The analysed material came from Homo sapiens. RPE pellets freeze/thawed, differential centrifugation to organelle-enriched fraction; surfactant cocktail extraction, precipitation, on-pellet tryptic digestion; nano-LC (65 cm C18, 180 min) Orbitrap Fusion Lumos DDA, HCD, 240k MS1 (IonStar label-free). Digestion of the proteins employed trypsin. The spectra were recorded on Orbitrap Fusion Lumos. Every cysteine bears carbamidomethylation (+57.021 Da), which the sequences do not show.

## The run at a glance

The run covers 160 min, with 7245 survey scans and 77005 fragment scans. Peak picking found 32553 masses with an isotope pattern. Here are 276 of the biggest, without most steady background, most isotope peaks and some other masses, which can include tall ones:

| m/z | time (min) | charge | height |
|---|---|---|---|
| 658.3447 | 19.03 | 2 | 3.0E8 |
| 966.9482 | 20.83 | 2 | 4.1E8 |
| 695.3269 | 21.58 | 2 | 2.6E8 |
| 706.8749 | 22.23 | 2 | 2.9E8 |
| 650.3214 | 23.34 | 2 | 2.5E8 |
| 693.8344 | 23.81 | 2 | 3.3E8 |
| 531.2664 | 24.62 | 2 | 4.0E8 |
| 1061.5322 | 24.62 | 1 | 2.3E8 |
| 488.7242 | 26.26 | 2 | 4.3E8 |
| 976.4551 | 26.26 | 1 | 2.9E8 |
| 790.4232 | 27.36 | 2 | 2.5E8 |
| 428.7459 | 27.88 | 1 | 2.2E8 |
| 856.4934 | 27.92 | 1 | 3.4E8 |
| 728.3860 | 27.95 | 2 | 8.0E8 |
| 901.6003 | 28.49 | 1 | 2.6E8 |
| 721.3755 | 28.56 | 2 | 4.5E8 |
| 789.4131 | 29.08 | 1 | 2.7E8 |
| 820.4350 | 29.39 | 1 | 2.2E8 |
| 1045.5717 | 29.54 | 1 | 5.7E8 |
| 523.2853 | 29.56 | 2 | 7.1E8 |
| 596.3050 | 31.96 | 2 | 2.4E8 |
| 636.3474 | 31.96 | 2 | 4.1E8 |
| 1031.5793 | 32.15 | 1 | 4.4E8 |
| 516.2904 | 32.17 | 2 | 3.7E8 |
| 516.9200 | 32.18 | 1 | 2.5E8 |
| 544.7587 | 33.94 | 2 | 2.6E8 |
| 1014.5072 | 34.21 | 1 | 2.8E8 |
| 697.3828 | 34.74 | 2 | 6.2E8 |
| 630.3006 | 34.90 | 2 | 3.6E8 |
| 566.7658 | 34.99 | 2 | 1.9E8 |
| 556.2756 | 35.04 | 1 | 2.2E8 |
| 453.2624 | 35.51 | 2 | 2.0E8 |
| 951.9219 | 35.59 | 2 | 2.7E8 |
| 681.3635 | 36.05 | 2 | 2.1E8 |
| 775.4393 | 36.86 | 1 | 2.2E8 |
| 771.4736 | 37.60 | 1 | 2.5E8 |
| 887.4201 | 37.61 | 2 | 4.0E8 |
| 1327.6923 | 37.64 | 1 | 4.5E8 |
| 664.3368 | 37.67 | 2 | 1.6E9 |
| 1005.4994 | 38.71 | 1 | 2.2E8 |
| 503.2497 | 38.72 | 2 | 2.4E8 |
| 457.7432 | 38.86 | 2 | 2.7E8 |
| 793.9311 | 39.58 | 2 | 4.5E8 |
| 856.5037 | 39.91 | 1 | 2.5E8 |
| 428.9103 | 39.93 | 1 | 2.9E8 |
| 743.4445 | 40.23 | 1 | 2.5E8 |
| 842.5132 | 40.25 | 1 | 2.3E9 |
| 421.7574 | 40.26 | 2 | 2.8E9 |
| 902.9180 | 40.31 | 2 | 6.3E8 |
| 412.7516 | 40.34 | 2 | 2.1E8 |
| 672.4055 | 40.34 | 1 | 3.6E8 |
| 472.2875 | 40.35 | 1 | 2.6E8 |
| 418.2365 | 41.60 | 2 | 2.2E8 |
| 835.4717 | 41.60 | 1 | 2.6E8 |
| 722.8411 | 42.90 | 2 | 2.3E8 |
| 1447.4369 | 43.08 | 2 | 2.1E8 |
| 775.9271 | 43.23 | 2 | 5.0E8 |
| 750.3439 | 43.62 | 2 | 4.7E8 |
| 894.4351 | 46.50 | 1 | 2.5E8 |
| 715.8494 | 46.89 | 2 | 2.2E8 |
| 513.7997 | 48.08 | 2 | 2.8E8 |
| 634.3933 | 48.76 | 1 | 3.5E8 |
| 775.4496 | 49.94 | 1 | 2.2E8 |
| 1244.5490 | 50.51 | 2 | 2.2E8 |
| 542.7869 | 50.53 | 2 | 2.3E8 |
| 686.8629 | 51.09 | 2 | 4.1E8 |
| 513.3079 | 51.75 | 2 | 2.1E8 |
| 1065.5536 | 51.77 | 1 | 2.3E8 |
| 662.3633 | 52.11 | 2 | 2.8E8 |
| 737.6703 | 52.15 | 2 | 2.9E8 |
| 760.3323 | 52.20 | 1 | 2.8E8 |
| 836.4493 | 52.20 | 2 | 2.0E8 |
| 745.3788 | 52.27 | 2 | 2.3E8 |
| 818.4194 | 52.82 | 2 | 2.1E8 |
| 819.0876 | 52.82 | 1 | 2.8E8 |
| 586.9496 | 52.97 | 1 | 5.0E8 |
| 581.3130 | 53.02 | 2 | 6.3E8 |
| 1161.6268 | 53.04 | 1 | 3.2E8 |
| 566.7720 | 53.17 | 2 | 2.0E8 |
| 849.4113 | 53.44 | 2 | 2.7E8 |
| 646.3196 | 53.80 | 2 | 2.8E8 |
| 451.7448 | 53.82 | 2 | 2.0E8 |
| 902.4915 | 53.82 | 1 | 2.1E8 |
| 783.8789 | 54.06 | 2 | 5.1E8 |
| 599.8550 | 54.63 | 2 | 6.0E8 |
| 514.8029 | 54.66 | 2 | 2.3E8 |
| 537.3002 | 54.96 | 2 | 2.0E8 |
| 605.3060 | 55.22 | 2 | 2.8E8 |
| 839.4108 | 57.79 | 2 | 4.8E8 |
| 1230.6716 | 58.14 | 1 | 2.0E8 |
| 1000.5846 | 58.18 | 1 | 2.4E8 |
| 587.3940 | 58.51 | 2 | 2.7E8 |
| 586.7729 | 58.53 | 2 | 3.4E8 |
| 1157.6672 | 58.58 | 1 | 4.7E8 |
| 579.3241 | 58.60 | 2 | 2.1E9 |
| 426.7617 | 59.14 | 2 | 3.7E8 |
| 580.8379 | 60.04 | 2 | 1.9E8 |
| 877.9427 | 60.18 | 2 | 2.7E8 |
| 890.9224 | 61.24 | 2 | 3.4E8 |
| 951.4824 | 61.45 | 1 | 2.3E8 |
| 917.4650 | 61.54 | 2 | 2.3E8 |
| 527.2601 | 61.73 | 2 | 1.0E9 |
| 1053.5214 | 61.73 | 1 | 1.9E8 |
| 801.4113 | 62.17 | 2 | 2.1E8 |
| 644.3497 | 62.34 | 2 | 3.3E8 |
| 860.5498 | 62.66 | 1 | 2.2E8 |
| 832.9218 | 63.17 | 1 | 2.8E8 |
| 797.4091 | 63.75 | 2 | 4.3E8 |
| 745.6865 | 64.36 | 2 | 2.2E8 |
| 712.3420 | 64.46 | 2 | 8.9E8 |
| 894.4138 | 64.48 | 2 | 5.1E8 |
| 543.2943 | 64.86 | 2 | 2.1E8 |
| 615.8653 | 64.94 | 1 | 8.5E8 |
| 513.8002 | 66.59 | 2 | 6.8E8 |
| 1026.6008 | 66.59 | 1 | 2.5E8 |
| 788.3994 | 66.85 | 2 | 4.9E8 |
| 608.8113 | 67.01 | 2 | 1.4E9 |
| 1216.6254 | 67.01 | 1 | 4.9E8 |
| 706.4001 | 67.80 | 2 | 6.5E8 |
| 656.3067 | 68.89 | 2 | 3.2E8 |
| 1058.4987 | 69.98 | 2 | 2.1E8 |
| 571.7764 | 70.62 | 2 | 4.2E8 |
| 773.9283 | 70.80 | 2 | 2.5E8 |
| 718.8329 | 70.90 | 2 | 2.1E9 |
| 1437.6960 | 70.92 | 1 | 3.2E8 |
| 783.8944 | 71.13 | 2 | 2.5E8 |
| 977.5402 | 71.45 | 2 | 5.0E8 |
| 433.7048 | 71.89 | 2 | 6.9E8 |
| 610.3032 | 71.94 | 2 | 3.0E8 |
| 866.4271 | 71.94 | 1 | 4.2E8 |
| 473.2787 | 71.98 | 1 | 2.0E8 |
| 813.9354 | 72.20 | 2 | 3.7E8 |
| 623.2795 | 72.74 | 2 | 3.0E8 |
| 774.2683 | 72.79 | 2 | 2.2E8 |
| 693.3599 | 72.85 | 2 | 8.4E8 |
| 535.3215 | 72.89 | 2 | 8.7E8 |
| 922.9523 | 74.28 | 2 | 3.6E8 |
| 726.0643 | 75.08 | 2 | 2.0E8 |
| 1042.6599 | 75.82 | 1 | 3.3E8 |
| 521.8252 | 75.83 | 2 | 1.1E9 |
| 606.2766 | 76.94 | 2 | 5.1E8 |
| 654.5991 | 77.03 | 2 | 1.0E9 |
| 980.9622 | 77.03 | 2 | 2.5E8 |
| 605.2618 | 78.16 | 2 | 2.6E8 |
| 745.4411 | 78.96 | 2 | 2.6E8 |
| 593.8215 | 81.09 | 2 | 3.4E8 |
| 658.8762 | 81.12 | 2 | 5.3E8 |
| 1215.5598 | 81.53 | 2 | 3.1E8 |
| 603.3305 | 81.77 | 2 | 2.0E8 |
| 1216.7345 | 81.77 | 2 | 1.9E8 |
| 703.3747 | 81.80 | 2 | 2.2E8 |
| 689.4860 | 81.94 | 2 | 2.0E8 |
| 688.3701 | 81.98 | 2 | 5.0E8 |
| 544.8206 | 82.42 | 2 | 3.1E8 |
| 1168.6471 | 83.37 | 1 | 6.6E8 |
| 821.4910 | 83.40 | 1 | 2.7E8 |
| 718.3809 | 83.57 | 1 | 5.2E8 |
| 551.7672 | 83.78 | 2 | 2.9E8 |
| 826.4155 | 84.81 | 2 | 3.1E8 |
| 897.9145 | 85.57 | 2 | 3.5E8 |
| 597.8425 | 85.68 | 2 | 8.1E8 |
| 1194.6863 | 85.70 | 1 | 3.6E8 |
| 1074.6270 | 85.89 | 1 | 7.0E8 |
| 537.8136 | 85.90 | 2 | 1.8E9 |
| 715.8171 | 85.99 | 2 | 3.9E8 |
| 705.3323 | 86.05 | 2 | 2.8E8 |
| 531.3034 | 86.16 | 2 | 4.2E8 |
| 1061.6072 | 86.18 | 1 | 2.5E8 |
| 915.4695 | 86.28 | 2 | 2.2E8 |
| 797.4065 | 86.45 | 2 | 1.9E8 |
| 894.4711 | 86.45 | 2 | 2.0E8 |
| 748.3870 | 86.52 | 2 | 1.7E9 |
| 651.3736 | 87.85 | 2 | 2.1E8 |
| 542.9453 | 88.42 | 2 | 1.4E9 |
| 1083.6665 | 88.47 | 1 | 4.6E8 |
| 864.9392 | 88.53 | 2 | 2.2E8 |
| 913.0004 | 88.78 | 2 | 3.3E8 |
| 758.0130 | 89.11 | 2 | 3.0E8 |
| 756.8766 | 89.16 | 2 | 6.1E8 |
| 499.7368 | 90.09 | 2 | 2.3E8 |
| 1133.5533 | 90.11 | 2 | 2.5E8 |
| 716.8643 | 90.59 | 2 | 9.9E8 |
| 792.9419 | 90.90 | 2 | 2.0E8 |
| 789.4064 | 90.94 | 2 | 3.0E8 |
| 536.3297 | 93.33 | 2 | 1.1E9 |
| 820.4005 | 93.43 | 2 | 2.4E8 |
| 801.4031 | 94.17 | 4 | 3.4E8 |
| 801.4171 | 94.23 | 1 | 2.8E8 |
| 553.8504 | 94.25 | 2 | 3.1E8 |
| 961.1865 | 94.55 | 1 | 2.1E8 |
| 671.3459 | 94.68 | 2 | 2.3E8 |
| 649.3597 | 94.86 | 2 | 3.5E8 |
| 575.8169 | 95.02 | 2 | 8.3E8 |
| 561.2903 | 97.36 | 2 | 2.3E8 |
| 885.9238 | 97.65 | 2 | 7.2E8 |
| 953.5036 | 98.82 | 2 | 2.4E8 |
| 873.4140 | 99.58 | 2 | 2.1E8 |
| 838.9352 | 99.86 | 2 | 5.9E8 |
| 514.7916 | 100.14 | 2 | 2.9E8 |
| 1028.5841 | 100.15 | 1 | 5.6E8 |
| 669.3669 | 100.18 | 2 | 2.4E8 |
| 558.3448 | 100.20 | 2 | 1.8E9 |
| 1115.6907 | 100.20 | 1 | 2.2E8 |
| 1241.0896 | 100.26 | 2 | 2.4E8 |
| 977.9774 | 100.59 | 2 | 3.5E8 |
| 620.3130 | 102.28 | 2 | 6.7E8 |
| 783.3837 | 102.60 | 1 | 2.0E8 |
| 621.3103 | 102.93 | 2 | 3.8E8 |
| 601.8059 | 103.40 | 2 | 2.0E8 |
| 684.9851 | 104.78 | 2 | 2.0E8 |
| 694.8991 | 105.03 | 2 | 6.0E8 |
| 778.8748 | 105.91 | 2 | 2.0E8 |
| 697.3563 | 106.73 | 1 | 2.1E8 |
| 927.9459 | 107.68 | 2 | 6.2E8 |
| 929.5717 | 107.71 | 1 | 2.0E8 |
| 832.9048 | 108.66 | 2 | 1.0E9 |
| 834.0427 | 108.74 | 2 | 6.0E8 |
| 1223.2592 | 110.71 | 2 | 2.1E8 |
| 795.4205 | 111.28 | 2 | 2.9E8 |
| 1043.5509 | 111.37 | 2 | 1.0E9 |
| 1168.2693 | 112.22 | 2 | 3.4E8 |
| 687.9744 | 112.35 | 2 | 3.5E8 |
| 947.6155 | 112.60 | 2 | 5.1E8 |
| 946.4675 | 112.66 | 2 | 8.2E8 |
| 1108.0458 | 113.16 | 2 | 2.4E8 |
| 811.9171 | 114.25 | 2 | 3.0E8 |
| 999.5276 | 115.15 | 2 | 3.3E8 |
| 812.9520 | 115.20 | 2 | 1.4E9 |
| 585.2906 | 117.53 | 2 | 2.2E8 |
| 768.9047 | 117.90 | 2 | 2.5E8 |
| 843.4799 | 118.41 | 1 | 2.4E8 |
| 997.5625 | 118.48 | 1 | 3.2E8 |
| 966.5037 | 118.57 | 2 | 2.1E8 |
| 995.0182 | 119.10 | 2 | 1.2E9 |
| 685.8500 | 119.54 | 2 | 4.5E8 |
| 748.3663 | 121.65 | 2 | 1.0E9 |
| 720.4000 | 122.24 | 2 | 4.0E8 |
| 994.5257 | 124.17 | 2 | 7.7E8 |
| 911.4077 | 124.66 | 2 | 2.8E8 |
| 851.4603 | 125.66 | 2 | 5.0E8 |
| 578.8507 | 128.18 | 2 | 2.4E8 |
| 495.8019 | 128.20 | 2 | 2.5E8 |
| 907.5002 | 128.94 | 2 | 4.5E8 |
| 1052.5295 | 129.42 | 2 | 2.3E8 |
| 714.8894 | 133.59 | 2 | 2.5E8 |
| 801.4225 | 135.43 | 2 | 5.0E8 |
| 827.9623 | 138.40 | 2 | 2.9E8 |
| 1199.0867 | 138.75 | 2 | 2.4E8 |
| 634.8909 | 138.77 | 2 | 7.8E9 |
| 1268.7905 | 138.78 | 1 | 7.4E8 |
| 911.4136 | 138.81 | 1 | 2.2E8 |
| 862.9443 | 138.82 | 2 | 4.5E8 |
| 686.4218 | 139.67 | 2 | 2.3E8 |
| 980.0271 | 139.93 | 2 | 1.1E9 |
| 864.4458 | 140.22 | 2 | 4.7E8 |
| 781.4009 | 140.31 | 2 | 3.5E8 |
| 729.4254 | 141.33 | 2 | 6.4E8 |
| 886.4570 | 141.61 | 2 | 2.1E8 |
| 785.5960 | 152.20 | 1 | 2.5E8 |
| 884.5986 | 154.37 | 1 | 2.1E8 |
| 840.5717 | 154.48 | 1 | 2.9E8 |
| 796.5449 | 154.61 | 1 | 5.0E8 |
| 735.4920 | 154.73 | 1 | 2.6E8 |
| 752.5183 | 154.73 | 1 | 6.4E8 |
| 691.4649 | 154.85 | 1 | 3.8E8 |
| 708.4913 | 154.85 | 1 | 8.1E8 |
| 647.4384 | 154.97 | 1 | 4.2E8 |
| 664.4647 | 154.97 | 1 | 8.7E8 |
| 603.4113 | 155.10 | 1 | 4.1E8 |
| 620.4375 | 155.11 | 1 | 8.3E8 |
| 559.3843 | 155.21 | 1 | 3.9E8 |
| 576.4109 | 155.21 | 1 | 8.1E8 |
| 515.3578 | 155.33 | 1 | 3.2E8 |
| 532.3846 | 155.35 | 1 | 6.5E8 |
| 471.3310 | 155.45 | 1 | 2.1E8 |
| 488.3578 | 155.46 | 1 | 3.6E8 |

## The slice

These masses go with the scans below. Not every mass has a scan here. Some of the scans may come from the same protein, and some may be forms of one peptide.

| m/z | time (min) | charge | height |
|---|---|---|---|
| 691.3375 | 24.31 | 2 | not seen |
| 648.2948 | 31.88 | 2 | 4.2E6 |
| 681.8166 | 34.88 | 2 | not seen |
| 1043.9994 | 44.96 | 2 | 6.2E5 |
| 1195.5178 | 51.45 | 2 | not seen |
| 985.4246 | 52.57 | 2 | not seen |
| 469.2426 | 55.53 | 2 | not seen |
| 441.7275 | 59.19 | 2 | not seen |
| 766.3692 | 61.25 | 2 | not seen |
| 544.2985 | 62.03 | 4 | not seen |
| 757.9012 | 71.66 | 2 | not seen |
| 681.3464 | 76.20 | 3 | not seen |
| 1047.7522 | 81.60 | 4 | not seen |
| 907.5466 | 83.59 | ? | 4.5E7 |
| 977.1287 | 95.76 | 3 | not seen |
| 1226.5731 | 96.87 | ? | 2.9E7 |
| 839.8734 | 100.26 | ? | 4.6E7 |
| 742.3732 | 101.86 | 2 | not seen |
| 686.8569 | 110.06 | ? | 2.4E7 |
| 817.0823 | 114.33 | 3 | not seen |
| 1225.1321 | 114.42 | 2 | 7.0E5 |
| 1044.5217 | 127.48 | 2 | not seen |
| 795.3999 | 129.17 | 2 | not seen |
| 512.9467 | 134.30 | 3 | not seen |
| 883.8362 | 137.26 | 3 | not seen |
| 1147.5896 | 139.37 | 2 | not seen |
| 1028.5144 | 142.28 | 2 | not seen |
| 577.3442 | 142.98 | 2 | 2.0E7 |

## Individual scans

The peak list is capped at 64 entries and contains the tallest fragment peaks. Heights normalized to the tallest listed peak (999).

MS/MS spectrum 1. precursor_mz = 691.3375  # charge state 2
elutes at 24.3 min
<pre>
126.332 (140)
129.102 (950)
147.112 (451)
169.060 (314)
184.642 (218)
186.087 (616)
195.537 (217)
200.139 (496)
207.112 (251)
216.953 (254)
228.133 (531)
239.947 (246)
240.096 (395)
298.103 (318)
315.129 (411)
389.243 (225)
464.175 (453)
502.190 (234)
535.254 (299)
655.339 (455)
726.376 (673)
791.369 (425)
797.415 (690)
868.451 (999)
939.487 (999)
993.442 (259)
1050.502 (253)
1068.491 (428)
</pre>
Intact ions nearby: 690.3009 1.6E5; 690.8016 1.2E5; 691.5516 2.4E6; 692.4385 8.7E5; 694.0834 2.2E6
Identified fragments: y1-H2O (129.102), y1 (147.112), b2-NH3 (169.060), b2 (186.087), b3-NH3 (298.103), b3 (315.129), y3 (389.243), y5 (655.339), y6 (726.376), y7 (797.415), y8 (868.451), y9 (939.487), b10 (993.442)
Proposed sequence: ANEQAAAAHELEK
Match confidence: very strong, 99%

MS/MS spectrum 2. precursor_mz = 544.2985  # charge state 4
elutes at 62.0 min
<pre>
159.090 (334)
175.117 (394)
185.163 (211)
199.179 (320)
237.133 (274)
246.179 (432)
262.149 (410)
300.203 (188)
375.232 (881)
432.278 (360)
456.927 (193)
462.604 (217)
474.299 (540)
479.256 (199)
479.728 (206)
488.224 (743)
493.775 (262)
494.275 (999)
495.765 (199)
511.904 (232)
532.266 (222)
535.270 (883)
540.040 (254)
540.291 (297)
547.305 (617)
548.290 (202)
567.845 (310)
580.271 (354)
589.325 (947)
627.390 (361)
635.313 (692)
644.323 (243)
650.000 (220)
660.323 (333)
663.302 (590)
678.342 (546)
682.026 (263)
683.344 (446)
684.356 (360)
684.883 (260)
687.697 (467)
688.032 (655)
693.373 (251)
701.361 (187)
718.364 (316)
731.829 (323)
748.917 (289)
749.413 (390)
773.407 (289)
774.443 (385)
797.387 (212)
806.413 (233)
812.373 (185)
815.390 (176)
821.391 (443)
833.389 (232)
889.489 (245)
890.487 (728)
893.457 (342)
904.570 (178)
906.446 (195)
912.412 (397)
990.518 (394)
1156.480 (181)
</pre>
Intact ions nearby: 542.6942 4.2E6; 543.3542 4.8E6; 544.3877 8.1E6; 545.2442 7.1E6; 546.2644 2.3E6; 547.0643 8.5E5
Identified fragments: a2 (199.179), y2 (246.179), y4 (432.278), b11^3 (456.927), parent-NH3^4 (540.040), parent-NH3^4 13C (540.291), y5 (547.305), internal-RPFF (548.290), b9-H2O^2 (567.845), y10^2 (580.271), b5 (627.390), y11-H2O^2 (635.313), y11^2 (644.323), y16^3 (650.000), y6-H2O (660.323), y6 (678.342), b11^2 (684.883), y17^3 (687.697), y17^3 13C (688.032), b12^2 (748.917), b12^2 13C (749.413), y7 (806.413), b15-H2O^2 (906.446)
Proposed sequence: IIRPFFLKHESQMDSVVK
Match confidence: very strong, 99%

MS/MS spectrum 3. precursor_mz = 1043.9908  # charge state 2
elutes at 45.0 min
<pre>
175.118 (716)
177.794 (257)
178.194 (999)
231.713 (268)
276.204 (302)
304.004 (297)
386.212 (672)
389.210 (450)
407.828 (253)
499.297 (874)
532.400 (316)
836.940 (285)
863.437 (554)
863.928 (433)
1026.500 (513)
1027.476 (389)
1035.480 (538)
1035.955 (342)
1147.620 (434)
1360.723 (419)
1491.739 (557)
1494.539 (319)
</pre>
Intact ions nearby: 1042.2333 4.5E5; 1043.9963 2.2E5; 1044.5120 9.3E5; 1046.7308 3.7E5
Identified fragments: y1 (175.118), y3 (386.212), y4 (499.297), y14^2 (863.437), parent-NH3^2 (1035.480), y9 (1147.620), y11 (1360.723), y12 (1491.739)
Proposed sequence: NCSPHMNVYLKEDIPNR
Match confidence: strong, 90%

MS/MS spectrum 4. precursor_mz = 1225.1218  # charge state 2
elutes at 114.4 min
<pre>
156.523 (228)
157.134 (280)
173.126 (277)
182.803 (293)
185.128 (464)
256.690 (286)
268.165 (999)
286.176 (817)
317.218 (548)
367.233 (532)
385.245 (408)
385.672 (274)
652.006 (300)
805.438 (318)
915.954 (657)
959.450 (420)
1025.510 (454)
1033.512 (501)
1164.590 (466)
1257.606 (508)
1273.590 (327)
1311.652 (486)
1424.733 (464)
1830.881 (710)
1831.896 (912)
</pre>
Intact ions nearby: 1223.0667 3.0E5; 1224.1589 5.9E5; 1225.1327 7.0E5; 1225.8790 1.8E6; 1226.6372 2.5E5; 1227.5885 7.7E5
Identified fragments: a2 (157.134), b2 (185.128), b3-H2O (268.165), b3 (286.176), y3 (317.218), b4-H2O (367.233), b4 (385.245), y16^2 (915.954), b10 (1025.510), y10 (1164.590), y11 (1311.652), y12 (1424.733), y16 (1830.881), y16 13C (1831.896)
Proposed sequence: AITVFSPDGHLFQVEYAQEAVK
Match confidence: strong, 90%

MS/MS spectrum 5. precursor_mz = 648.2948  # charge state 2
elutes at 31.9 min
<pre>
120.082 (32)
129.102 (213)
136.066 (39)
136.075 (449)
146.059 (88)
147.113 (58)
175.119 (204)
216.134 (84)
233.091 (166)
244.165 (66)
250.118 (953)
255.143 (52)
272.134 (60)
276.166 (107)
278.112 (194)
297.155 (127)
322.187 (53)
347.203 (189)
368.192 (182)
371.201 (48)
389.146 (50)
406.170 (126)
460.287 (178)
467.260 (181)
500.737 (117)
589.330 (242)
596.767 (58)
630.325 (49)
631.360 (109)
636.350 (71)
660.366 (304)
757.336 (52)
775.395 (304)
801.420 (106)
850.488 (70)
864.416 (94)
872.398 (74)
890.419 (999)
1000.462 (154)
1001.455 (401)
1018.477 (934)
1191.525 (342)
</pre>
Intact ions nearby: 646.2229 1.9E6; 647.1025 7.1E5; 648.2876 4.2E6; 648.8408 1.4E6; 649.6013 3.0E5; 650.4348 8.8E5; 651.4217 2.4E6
Identified fragments: imm. Y (136.075), y1 (175.119), a2 (250.118), y2 (276.166), b2 (278.112), y3 (347.203), b3-NH3 (389.146), b3 (406.170), y4 (460.287), y9-H2O^2 (500.737), y5 (589.330), y6 (660.366), y7 (775.395), y8 (890.419), y9-H2O (1000.462), y9-NH3 (1001.455), y9 (1018.477)
Proposed sequence: NYQDDAELATR
Match confidence: very strong, 99%

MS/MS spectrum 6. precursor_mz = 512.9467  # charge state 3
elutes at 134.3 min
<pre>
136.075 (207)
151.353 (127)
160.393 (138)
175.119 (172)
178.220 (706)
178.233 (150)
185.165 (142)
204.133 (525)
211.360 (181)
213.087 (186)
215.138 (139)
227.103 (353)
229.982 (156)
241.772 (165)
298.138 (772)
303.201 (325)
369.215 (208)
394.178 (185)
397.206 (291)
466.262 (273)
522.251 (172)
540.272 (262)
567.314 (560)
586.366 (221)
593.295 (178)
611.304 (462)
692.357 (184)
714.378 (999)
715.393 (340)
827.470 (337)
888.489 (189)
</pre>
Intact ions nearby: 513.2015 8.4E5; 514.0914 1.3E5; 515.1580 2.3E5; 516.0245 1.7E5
Identified fragments: imm. Y (136.075), y2 (204.133), a2 (215.138), internal-PE (227.103), internal-APE (298.138), y3 (303.201), internal-PEAV (397.206), y4 (466.262), b5-H2O (522.251), b5 (540.272), y5 (567.314), b6-H2O (593.295), b6 (611.304), b7-H2O (692.357), y6 (714.378), y7 (827.470)
Proposed sequence: ELAPEAVLFTYVGK
Match confidence: very strong, 99%

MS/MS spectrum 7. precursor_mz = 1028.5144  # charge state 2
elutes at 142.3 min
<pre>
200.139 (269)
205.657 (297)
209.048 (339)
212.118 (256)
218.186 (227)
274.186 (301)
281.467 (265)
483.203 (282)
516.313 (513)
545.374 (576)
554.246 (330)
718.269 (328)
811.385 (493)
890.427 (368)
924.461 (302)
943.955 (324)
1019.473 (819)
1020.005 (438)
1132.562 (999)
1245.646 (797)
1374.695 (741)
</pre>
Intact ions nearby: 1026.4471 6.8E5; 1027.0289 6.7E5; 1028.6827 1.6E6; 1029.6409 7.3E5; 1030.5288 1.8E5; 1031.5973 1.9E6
Identified fragments: internal-AK (200.139), y2 (274.186), b4 (483.203), y4 (516.313), b5 (554.246), b7 (811.385), y7 (890.427), b8 (924.461), y8 (1019.473), parent-NH3^2 (1020.005), y9 (1132.562), y10 (1245.646), y11 (1374.695)
Proposed sequence: [Gln->pyro-Glu]-QLEEAKELLEQMDLEVR
Match confidence: very strong, 99%

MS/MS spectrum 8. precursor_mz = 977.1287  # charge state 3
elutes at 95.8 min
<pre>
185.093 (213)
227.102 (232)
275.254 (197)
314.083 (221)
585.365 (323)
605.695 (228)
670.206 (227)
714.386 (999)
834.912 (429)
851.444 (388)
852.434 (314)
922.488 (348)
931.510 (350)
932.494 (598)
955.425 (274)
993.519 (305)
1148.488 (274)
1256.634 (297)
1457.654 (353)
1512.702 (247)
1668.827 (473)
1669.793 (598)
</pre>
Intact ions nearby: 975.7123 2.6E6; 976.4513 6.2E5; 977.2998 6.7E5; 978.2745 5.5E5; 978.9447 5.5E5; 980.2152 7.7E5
Identified fragments: internal-PS (185.093), internal-PE (227.102), y6 (714.386), y15^2 (834.912), y7 (851.444), y8 (922.488), y9 (993.519), b10 (1148.488)
Proposed sequence: FPETLDEGMQIPSTQFDAAHPTNVQR
Match confidence: weak, 60%

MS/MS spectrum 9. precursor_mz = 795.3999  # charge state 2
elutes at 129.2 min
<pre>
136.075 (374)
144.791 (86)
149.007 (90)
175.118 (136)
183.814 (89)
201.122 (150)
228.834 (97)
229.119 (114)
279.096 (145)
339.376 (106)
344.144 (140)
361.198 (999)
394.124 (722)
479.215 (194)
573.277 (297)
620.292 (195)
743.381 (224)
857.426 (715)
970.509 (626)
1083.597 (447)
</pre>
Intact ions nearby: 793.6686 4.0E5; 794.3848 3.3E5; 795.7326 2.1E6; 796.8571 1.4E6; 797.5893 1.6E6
Identified fragments: imm. Y (136.075), y1 (175.118), internal-DI-CO (201.122), internal-DI (229.119), b2 (279.096), internal-DDI (344.144), y2 (361.198), b3 (394.124), y4 (573.277), b5 (620.292), y6 (743.381), y7 (857.426), y8 (970.509), y9 (1083.597)
Proposed sequence: YDDILINGLPDWR
Match confidence: very strong, 99%

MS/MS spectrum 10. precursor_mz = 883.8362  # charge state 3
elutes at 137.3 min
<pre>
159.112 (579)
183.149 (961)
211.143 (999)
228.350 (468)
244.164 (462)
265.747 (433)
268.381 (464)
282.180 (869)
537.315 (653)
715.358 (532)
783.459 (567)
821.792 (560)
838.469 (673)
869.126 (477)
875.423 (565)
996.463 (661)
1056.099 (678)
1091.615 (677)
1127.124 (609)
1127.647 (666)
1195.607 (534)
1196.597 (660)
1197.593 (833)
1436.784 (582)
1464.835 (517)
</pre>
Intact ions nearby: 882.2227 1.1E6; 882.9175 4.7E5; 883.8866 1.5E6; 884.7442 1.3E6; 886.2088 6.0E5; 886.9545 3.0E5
Identified fragments: a2 (159.112), y2 (244.164), internal-PLA (282.180), y15^2 (783.459), y24^3 (821.792), y8 (838.469), y20^2 (1056.099), b22^2 (1091.615), y22^2 (1127.124), y14 (1464.835)
Proposed sequence: SVPLAATSMLITQGLISKGILSSHPK
Match confidence: strong, 90%

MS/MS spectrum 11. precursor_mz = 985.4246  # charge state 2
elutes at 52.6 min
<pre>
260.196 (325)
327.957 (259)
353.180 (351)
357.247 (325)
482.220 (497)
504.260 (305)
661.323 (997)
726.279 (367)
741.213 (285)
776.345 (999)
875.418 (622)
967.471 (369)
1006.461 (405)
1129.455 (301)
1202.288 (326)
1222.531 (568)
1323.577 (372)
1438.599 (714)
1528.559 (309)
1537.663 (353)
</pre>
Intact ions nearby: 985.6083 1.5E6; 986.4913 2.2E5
Identified fragments: y6 (661.323), y7 (776.345), y8 (875.418), y9 (1006.461), y11 (1222.531), y12 (1323.577), y13 (1438.599), y14 (1537.663)
Proposed sequence: MAETVDTSEMVN[Deamidated]GATEQR
Match confidence: strong, 90%

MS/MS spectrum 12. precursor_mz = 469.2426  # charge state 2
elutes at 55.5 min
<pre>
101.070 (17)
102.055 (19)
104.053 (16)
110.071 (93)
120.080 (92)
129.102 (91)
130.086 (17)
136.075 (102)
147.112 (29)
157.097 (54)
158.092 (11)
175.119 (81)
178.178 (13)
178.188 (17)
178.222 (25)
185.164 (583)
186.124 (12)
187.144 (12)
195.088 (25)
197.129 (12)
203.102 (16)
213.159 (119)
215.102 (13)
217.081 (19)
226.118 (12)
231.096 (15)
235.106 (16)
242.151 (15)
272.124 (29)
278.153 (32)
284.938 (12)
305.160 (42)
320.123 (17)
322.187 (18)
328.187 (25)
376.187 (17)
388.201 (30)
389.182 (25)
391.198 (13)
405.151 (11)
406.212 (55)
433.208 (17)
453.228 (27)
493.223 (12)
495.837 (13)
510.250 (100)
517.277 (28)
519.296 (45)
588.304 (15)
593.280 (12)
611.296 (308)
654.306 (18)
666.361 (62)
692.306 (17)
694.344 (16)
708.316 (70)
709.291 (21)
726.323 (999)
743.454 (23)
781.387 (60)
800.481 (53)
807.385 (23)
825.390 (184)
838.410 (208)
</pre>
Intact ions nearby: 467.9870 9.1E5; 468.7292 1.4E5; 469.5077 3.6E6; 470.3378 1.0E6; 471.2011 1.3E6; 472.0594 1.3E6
Identified fragments: imm. Q (101.070), imm. M (104.053), imm. F (120.080), a2 (129.102), y1-NH3 (130.086), y1 (147.112), b2 (157.097), b3 (272.124), y2 (278.153), y3-H2O (388.201), y3-NH3 (389.182), y6^2 (391.198), y3 (406.212), y4 (519.296), y5 (666.361), y6 (781.387), y7 (838.410)
Proposed sequence: VGDFIQMK
Match confidence: very strong, 99%

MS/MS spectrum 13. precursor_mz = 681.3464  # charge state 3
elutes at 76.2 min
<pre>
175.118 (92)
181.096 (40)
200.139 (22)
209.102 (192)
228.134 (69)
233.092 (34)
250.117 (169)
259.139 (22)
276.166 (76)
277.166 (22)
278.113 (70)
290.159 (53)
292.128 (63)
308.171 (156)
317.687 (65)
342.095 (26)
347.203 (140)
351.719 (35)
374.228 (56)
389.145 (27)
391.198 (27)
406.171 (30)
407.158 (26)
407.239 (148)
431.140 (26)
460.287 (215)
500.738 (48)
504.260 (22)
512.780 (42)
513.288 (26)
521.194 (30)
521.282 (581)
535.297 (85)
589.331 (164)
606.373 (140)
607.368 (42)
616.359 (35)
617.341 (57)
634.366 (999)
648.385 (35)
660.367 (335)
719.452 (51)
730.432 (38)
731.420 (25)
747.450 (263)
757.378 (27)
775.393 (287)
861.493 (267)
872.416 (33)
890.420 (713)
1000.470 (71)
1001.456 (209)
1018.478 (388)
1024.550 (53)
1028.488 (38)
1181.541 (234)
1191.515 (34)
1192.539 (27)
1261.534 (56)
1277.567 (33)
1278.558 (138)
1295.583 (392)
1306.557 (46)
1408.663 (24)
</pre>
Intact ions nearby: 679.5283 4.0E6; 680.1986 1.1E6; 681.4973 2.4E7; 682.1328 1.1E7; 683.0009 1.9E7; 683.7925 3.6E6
Relative to scan 5, the neutral mass is about 746.44 Da heavier. The peaks in common include scan 5's y2, y3, y4, y5, y6, y7, y8 and y9. Moved by the same mass: that scan's b2 to 1024.550 (b9 here).
Identified fragments: y1 (175.118), internal-NL-CO (200.139), b2 (209.102), internal-NL (228.134), internal-NY-CO (250.117), y2-NH3 (259.139), y2 (276.166), internal-NY (278.113), b3-H2O (290.159), internal-YQ (292.128), b3 (308.171), b6^2 (317.687), y3 (347.203), b7^2 (374.228), internal-INY (391.198), internal-NYQ (406.171), internal-YQD (407.158), b4 (407.239), internal-DDAE (431.140), y4 (460.287), y9-H2O^2 (500.738), b5-NH3 (504.260), b9^2 (512.780), internal-NYQD (521.194), b5 (521.282), y5 (589.331), a6 (606.373), b6-H2O (616.359), b6-NH3 (617.341), b6 (634.366), y6 (660.367), a7 (719.452), b7 (747.450), y7-H2O (757.378), y7 (775.393), b8 (861.493), y8-H2O (872.416), y8 (890.420), y9-H2O (1000.470), y9-NH3 (1001.456), y9 (1018.478), b9 (1024.550), y10 (1181.541), y11-H2O (1277.567), y11-NH3 (1278.558), y11 (1295.583), y12 (1408.663)
Proposed sequence: HAVVNLINYQDDAELATR
Match confidence: very strong, 99%

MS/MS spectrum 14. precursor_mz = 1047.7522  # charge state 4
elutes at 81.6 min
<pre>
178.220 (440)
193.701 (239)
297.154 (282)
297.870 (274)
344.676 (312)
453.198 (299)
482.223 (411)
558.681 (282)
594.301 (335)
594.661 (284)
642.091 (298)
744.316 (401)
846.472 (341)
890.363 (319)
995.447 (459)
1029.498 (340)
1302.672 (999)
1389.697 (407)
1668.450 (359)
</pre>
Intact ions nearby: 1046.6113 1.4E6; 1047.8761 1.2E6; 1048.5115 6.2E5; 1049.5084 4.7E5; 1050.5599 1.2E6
Identified fragments: b3-H2O (297.154), y4 (594.301), b12^2 (744.316), y17-NH3^2 (1029.498), y10 (1302.672), y11 (1389.697)
Proposed sequence: NTVHDQEHIM[Oxidation]EHLEGVINKPEAEMSPQELQLHYFK at M+1
Match confidence: weak, 50%

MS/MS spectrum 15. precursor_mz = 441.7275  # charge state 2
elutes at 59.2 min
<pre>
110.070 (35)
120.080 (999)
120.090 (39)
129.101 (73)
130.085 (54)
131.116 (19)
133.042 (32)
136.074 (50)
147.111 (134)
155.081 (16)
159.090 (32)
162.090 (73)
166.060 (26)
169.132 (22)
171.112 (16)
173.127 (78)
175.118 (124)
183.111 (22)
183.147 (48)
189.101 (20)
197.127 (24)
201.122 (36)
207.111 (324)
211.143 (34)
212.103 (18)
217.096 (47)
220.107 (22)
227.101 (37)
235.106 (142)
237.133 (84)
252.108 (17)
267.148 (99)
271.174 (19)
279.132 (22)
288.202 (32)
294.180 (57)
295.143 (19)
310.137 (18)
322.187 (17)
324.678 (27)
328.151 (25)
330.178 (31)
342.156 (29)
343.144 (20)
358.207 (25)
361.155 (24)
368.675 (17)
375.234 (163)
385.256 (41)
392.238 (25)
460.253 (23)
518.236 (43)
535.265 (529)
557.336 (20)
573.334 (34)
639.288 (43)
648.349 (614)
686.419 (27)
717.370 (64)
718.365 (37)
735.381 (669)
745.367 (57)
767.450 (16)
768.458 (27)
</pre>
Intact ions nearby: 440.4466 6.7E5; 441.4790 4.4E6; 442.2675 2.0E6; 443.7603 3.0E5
Identified fragments: imm. F (120.080), imm. C(cam) (133.042), internal-SL-CO (173.127), y1 (175.118), internal-SL-H2O (183.111), internal-SL (201.122), a2 (207.111), b2-H2O (217.096), b2 (235.106), y2-NH3 (271.174), y2 (288.202), y5^2 (324.678), b3-H2O (330.178), internal-SLC-H2O (343.144), y3-NH3 (358.207), internal-SLC (361.155), y3 (375.234), y4-NH3 (518.236), y4 (535.265), y5 (648.349), y6-H2O (717.370), y6 (735.381)
Proposed sequence: FSLCSIR
Match confidence: very strong, 99%

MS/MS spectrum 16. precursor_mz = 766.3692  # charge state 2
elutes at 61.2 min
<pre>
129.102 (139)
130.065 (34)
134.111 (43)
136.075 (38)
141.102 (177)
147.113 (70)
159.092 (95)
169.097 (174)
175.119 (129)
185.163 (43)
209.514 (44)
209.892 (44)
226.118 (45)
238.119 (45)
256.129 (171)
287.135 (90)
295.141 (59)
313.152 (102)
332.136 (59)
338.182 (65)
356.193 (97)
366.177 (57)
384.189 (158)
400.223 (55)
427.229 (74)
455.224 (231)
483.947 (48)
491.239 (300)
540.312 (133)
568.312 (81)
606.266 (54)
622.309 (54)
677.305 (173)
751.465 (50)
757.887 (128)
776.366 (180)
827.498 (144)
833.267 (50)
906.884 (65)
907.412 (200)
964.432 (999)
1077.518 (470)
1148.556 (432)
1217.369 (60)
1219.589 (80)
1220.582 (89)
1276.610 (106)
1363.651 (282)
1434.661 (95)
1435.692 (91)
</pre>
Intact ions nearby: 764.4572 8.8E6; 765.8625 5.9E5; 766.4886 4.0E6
Identified fragments: a2 (141.102), b2 (169.097), y1 (175.119), b3-H2O (238.119), b3 (256.129), internal-ASGA (287.135), b4-H2O (295.141), b4 (313.152), a5 (356.193), b5-H2O (366.177), b5 (384.189), a6 (427.229), b6 (455.224), y4 (491.239), a7 (540.312), b7 (568.312), y5 (606.266), y6 (677.305), y7 (776.366), y8 (907.412), y9 (964.432), y10 (1077.518), y11 (1148.556), y12 (1219.589), y12 13C (1220.582), y13 (1276.610), y14 (1363.651)
Proposed sequence: PASGAALGMVADCGVR
Match confidence: very strong, 99%

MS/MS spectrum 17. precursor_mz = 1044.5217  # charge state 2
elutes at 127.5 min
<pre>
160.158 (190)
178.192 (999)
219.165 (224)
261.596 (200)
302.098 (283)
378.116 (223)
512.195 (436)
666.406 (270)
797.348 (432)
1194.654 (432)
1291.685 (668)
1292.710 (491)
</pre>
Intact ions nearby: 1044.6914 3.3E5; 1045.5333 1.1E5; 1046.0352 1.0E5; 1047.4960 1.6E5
Identified fragments: internal-DEG (302.098), b5 (512.195), b7 (797.348), y11 (1194.654), y12 (1291.685)
Proposed sequence: [Gln->pyro-Glu]-QVDEGVWPPPNNLLSQSPK
Match confidence: weak, 60%

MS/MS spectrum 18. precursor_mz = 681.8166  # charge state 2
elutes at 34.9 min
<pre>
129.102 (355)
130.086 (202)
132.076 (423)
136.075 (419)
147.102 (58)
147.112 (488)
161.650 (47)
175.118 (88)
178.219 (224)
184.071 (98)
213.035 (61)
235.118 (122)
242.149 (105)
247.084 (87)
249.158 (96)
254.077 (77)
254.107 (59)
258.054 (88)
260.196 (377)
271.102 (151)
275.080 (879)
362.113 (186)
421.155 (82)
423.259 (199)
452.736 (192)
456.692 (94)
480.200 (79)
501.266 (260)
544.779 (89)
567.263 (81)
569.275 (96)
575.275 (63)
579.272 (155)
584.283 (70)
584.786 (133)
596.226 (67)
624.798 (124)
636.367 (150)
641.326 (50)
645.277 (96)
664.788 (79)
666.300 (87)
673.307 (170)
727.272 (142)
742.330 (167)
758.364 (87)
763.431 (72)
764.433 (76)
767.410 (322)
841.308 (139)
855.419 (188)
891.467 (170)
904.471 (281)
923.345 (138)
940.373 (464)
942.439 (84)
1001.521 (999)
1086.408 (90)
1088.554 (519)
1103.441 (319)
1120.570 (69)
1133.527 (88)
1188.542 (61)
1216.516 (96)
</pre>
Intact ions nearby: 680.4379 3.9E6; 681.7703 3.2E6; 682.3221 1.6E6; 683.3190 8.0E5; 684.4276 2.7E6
Identified fragments: y1-H2O (129.102), y1-NH3 (130.086), imm. Y (136.075), y1 (147.112), internal-PH (235.118), a2 (247.084), b2-NH3 (258.054), y2 (260.196), b2 (275.080), b3 (362.113), b7^2 (421.155), y3 (423.259), y7^2 (452.736), internal-PHMN (480.200), y8^2 (501.266), y9^2 (544.779), internal-PHMNV (579.272), b5 (596.226), y10^2 (624.798), y5 (636.367), parent-NH3^2 (673.307), b6 (727.272), internal-PHMNVY (742.330), y6 (767.410), b7 (841.308), y7 (904.471), b8-NH3 (923.345), b8 (940.373), y8 (1001.521), b9-NH3 (1086.408), y9 (1088.554), b9 (1103.441), b10 (1216.516)
Proposed sequence: NCSPHMNVYLK
Match confidence: very strong, 99%

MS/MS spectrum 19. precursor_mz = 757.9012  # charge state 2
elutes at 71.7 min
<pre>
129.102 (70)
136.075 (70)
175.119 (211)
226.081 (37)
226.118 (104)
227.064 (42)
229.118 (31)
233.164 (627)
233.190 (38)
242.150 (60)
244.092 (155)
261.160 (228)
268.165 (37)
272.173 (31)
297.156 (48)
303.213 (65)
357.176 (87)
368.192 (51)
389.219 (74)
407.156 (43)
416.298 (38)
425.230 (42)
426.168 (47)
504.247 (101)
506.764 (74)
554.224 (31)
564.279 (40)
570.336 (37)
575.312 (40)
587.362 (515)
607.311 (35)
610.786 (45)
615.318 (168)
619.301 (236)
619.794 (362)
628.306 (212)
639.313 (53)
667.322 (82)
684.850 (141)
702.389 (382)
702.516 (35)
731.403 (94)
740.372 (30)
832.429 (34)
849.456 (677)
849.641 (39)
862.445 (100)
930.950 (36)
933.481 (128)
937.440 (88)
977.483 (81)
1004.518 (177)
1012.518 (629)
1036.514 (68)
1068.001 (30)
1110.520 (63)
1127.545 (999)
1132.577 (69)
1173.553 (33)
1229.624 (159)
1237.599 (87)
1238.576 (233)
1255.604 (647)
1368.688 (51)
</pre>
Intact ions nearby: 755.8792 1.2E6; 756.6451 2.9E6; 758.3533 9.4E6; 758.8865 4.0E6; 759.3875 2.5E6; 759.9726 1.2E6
Identified fragments: y1 (175.119), b3-H2O (268.165), y5 (575.312), y12^2 (615.318), y7 (731.403), y8 (862.445), y9 (933.481), y10 (1004.518), y11 (1132.577), y12 (1229.624)
Proposed sequence: ATLPQAAMGVATVER
Match confidence: strong, 90%
Further peaks fit a co-eluting peptide: FLQDYFDGNLKR [z=2] - b2 (261.160), y2 (303.213), b3 (389.219), y3 (416.298), b4 (504.247), y5 (587.362), y6 (702.389), y7 (849.456), y8 (1012.518), y9 (1127.545), y10 (1255.604), y11 (1368.688)

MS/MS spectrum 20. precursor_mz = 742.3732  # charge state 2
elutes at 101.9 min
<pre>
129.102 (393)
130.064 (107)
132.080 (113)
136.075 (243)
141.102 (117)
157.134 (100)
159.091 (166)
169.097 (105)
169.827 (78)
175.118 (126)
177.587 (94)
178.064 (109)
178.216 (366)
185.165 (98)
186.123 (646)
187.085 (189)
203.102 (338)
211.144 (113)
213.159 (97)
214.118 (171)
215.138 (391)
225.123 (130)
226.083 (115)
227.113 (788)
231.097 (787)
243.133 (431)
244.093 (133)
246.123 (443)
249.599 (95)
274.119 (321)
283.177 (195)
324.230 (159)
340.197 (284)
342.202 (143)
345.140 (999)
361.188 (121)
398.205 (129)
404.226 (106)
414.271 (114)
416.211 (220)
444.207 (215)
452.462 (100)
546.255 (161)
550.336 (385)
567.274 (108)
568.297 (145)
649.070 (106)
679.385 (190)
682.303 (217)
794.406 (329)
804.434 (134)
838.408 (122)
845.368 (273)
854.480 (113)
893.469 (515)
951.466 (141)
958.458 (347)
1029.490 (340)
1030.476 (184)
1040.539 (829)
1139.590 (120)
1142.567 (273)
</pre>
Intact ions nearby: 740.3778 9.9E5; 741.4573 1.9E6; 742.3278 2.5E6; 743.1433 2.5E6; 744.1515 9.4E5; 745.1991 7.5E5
Identified fragments: a2 (203.102), y2 (227.113), b2 (231.097), y3 (340.197), b3 (345.140), internal-NVF (361.188), a4 (416.211), b4 (444.207), y5 (550.336), y7 (794.406), y8 (893.469), y9 (1040.539)
Proposed sequence: TENVFVDEPLIHA
Match confidence: very strong, 99%

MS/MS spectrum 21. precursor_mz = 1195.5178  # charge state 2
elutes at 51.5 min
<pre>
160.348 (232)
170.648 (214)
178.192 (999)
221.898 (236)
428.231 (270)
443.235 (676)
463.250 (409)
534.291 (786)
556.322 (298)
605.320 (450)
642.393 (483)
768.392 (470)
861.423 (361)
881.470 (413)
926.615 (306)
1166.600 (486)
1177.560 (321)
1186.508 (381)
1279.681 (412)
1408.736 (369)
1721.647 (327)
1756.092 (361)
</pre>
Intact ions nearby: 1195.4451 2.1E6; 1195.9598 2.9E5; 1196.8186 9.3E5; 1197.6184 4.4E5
Identified fragments: y4 (443.235), y5 (556.322), y11 (1166.600), parent-NH3^2 (1186.508), y12 (1279.681)
Proposed sequence: DDSCSGDSSAQLSSGEHLLGPNR at M+1
Match confidence: weak, 60%

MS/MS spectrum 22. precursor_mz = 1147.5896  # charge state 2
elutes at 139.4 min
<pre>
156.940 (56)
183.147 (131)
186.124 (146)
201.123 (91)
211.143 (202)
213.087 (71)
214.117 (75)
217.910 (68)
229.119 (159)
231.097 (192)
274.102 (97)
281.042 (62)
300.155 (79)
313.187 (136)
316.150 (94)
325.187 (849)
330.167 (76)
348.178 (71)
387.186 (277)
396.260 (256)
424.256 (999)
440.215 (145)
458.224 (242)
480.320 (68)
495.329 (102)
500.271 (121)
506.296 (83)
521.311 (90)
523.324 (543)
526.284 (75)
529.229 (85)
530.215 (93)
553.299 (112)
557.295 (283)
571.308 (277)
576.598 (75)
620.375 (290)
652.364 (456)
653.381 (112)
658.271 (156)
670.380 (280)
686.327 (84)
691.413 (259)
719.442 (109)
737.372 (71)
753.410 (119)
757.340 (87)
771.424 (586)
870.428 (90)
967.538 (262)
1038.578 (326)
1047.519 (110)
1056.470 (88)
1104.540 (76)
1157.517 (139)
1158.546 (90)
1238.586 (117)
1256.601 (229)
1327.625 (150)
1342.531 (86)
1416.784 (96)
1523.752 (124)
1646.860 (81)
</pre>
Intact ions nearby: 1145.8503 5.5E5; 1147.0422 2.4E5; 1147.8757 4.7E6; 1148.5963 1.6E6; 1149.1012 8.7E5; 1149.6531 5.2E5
Identified fragments: b2 (201.123), y2-H2O (231.097), internal-SDA (274.102), internal-DAL (300.155), internal-NVV (313.187), b3 (316.150), internal-PLN (325.187), y3-H2O (330.167), y3 (348.178), b4 (387.186), internal-VPLN (424.256), b5 (500.271), internal-PVPLN (521.311), internal-PLNVV (523.324), b6-H2O (553.299), b6 (571.308), internal-PVPLNV (620.375), b7-H2O (652.364), b7 (670.380), y7-H2O (753.410), y7 (771.424), y9 (967.538), y10 (1038.578), b11 (1157.517), b12-H2O (1238.586), b12 (1256.601), b13 (1327.625), b15 (1523.752)
Proposed sequence: LSDALAVEDDQVAPVPLNVVET
Match confidence: very strong, 99%

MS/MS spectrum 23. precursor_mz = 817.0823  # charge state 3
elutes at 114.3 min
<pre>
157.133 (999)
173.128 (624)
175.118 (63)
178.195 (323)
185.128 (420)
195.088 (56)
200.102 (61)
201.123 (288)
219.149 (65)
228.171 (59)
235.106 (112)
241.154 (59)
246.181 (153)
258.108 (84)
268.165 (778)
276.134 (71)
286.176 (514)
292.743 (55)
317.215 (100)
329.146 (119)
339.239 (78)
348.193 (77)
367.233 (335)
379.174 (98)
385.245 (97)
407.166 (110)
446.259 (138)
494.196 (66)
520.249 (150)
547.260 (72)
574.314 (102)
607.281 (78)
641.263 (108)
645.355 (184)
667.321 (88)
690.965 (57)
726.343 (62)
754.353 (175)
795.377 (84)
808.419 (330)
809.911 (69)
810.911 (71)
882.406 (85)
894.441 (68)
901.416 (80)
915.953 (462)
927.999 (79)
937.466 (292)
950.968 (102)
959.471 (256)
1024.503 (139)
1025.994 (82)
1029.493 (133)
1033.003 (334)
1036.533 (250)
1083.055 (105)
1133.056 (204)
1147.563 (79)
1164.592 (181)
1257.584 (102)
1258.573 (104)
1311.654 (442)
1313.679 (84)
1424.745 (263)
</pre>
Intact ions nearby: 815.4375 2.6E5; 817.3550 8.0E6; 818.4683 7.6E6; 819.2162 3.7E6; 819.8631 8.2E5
The same neutral mass as scan 4, at another charge and at about the same time. Recurring here: that scan's b2, b3, b4, y3, y10, y11, y12 and y16^2.
Identified fragments: a2 (157.133), internal-TV-CO (173.128), b2 (185.128), internal-GH (195.088), internal-AQ (200.102), internal-TV (201.123), y2-H2O (228.171), internal-FS (235.106), y2 (246.181), internal-QE (258.108), b3-H2O (268.165), internal-FQ (276.134), b3 (286.176), y3 (317.215), internal-AQE (329.146), internal-TVF (348.193), b4-H2O (367.233), b4 (385.245), internal-PDGH (407.166), y4 (446.259), internal-PDGHL (520.249), y5 (574.314), y6 (645.355), internal-PDGHLF (667.321), y7 (808.419), y14^2 (809.911), b16-NH3^2 (894.441), y16^2 (915.953), y8 (937.466), y17-NH3^2 (950.968), y17^2 (959.471), y18-NH3^2 (1024.503), y18^2 (1033.003), y9 (1036.533), y20^2 (1133.056), y10-NH3 (1147.563), y10 (1164.592), y11 (1311.654), y12 (1424.745)
Proposed sequence: AITVFSPDGHLFQVEYAQEAVK
Match confidence: very strong, 99%

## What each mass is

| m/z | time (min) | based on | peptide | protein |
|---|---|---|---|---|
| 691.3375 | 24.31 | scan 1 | ANEQAAAAHELEK | KTN1 |
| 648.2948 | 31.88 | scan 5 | NYQDDAELATR | CTNNB1 (or a close relative) |
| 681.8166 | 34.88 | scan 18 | NCSPHMNVYLK | ENPP4 |
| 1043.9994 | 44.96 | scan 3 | NCSPHMNVYLKEDIPNR | ENPP4 |
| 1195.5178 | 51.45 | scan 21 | DDSCSGDSSAQLSSGEHLLGPNR at M+1 (uncertain) | ATP10B, if the peptide is right |
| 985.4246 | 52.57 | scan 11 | MAETVDTSEMVN[Deamidated]GATEQR | SPTBN1 |
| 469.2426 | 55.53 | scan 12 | VGDFIQMK | ATP10B |
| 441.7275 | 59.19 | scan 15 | FSLCSIR | ADAM10 |
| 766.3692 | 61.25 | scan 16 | PASGAALGMVADCGVR | ALDH5A1 |
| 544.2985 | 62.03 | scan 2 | IIRPFFLKHESQMDSVVK | REEP5 |
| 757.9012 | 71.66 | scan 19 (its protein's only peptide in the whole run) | ATLPQAAMGVATVER | KLHDC8B (rests on one peptide) |
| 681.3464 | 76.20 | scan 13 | HAVVNLINYQDDAELATR | CTNNB1 |
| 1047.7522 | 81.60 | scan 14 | NTVHDQEHIM[Oxidation]EHLEGVINKPEAEMSPQELQLHYFK at M+1 (uncertain) | MCFD2, if the peptide is right |
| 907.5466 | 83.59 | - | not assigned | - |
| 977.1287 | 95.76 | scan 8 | FPETLDEGMQIPSTQFDAAHPTNVQR (uncertain) | CTNNB1, if the peptide is right |
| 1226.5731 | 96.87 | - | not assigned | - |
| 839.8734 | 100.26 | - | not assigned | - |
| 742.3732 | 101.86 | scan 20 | TENVFVDEPLIHA | KTN1 |
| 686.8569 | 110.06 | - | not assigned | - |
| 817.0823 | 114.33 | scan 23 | AITVFSPDGHLFQVEYAQEAVK | PSMA7 (or a close relative) |
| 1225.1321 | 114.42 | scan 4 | AITVFSPDGHLFQVEYAQEAVK | PSMA7 (or a close relative) |
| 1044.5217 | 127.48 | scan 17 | [Gln->pyro-Glu]-QVDEGVWPPPNNLLSQSPK (uncertain) | SRCIN1, if the peptide is right |
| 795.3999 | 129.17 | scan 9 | YDDILINGLPDWR | DNAJC1 |
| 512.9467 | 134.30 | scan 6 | ELAPEAVLFTYVGK | FAAH |
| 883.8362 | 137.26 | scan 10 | SVPLAATSMLITQGLISKGILSSHPK | OCIAD1 |
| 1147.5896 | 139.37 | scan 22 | LSDALAVEDDQVAPVPLNVVET | KTN1 |
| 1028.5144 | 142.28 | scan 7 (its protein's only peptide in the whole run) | [Gln->pyro-Glu]-QLEEAKELLEQMDLEVR | VTI1A (rests on one peptide) |
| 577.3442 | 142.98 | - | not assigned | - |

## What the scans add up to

- Scans 1, 20 and 22: 3 peptides of Kinectin (KTN1, Q86UP2). These scans cover residues 86-107, 218-230 and 658-670 of its 1357 residues.
- Scans 3 and 18: 2 peptides of Bis(5'-adenosyl)-triphosphatase ENPP4 (ENPP4, Q9Y6X5). These scans cover residues 286-302 of its 453 residues.
- Scans 5 and 13: 2 peptides of Catenin beta-1 (CTNNB1, P35222). These scans cover residues 134-151 of its 781 residues. 1 of the peptides could also come from a close relative. Scan 8 may belong here too.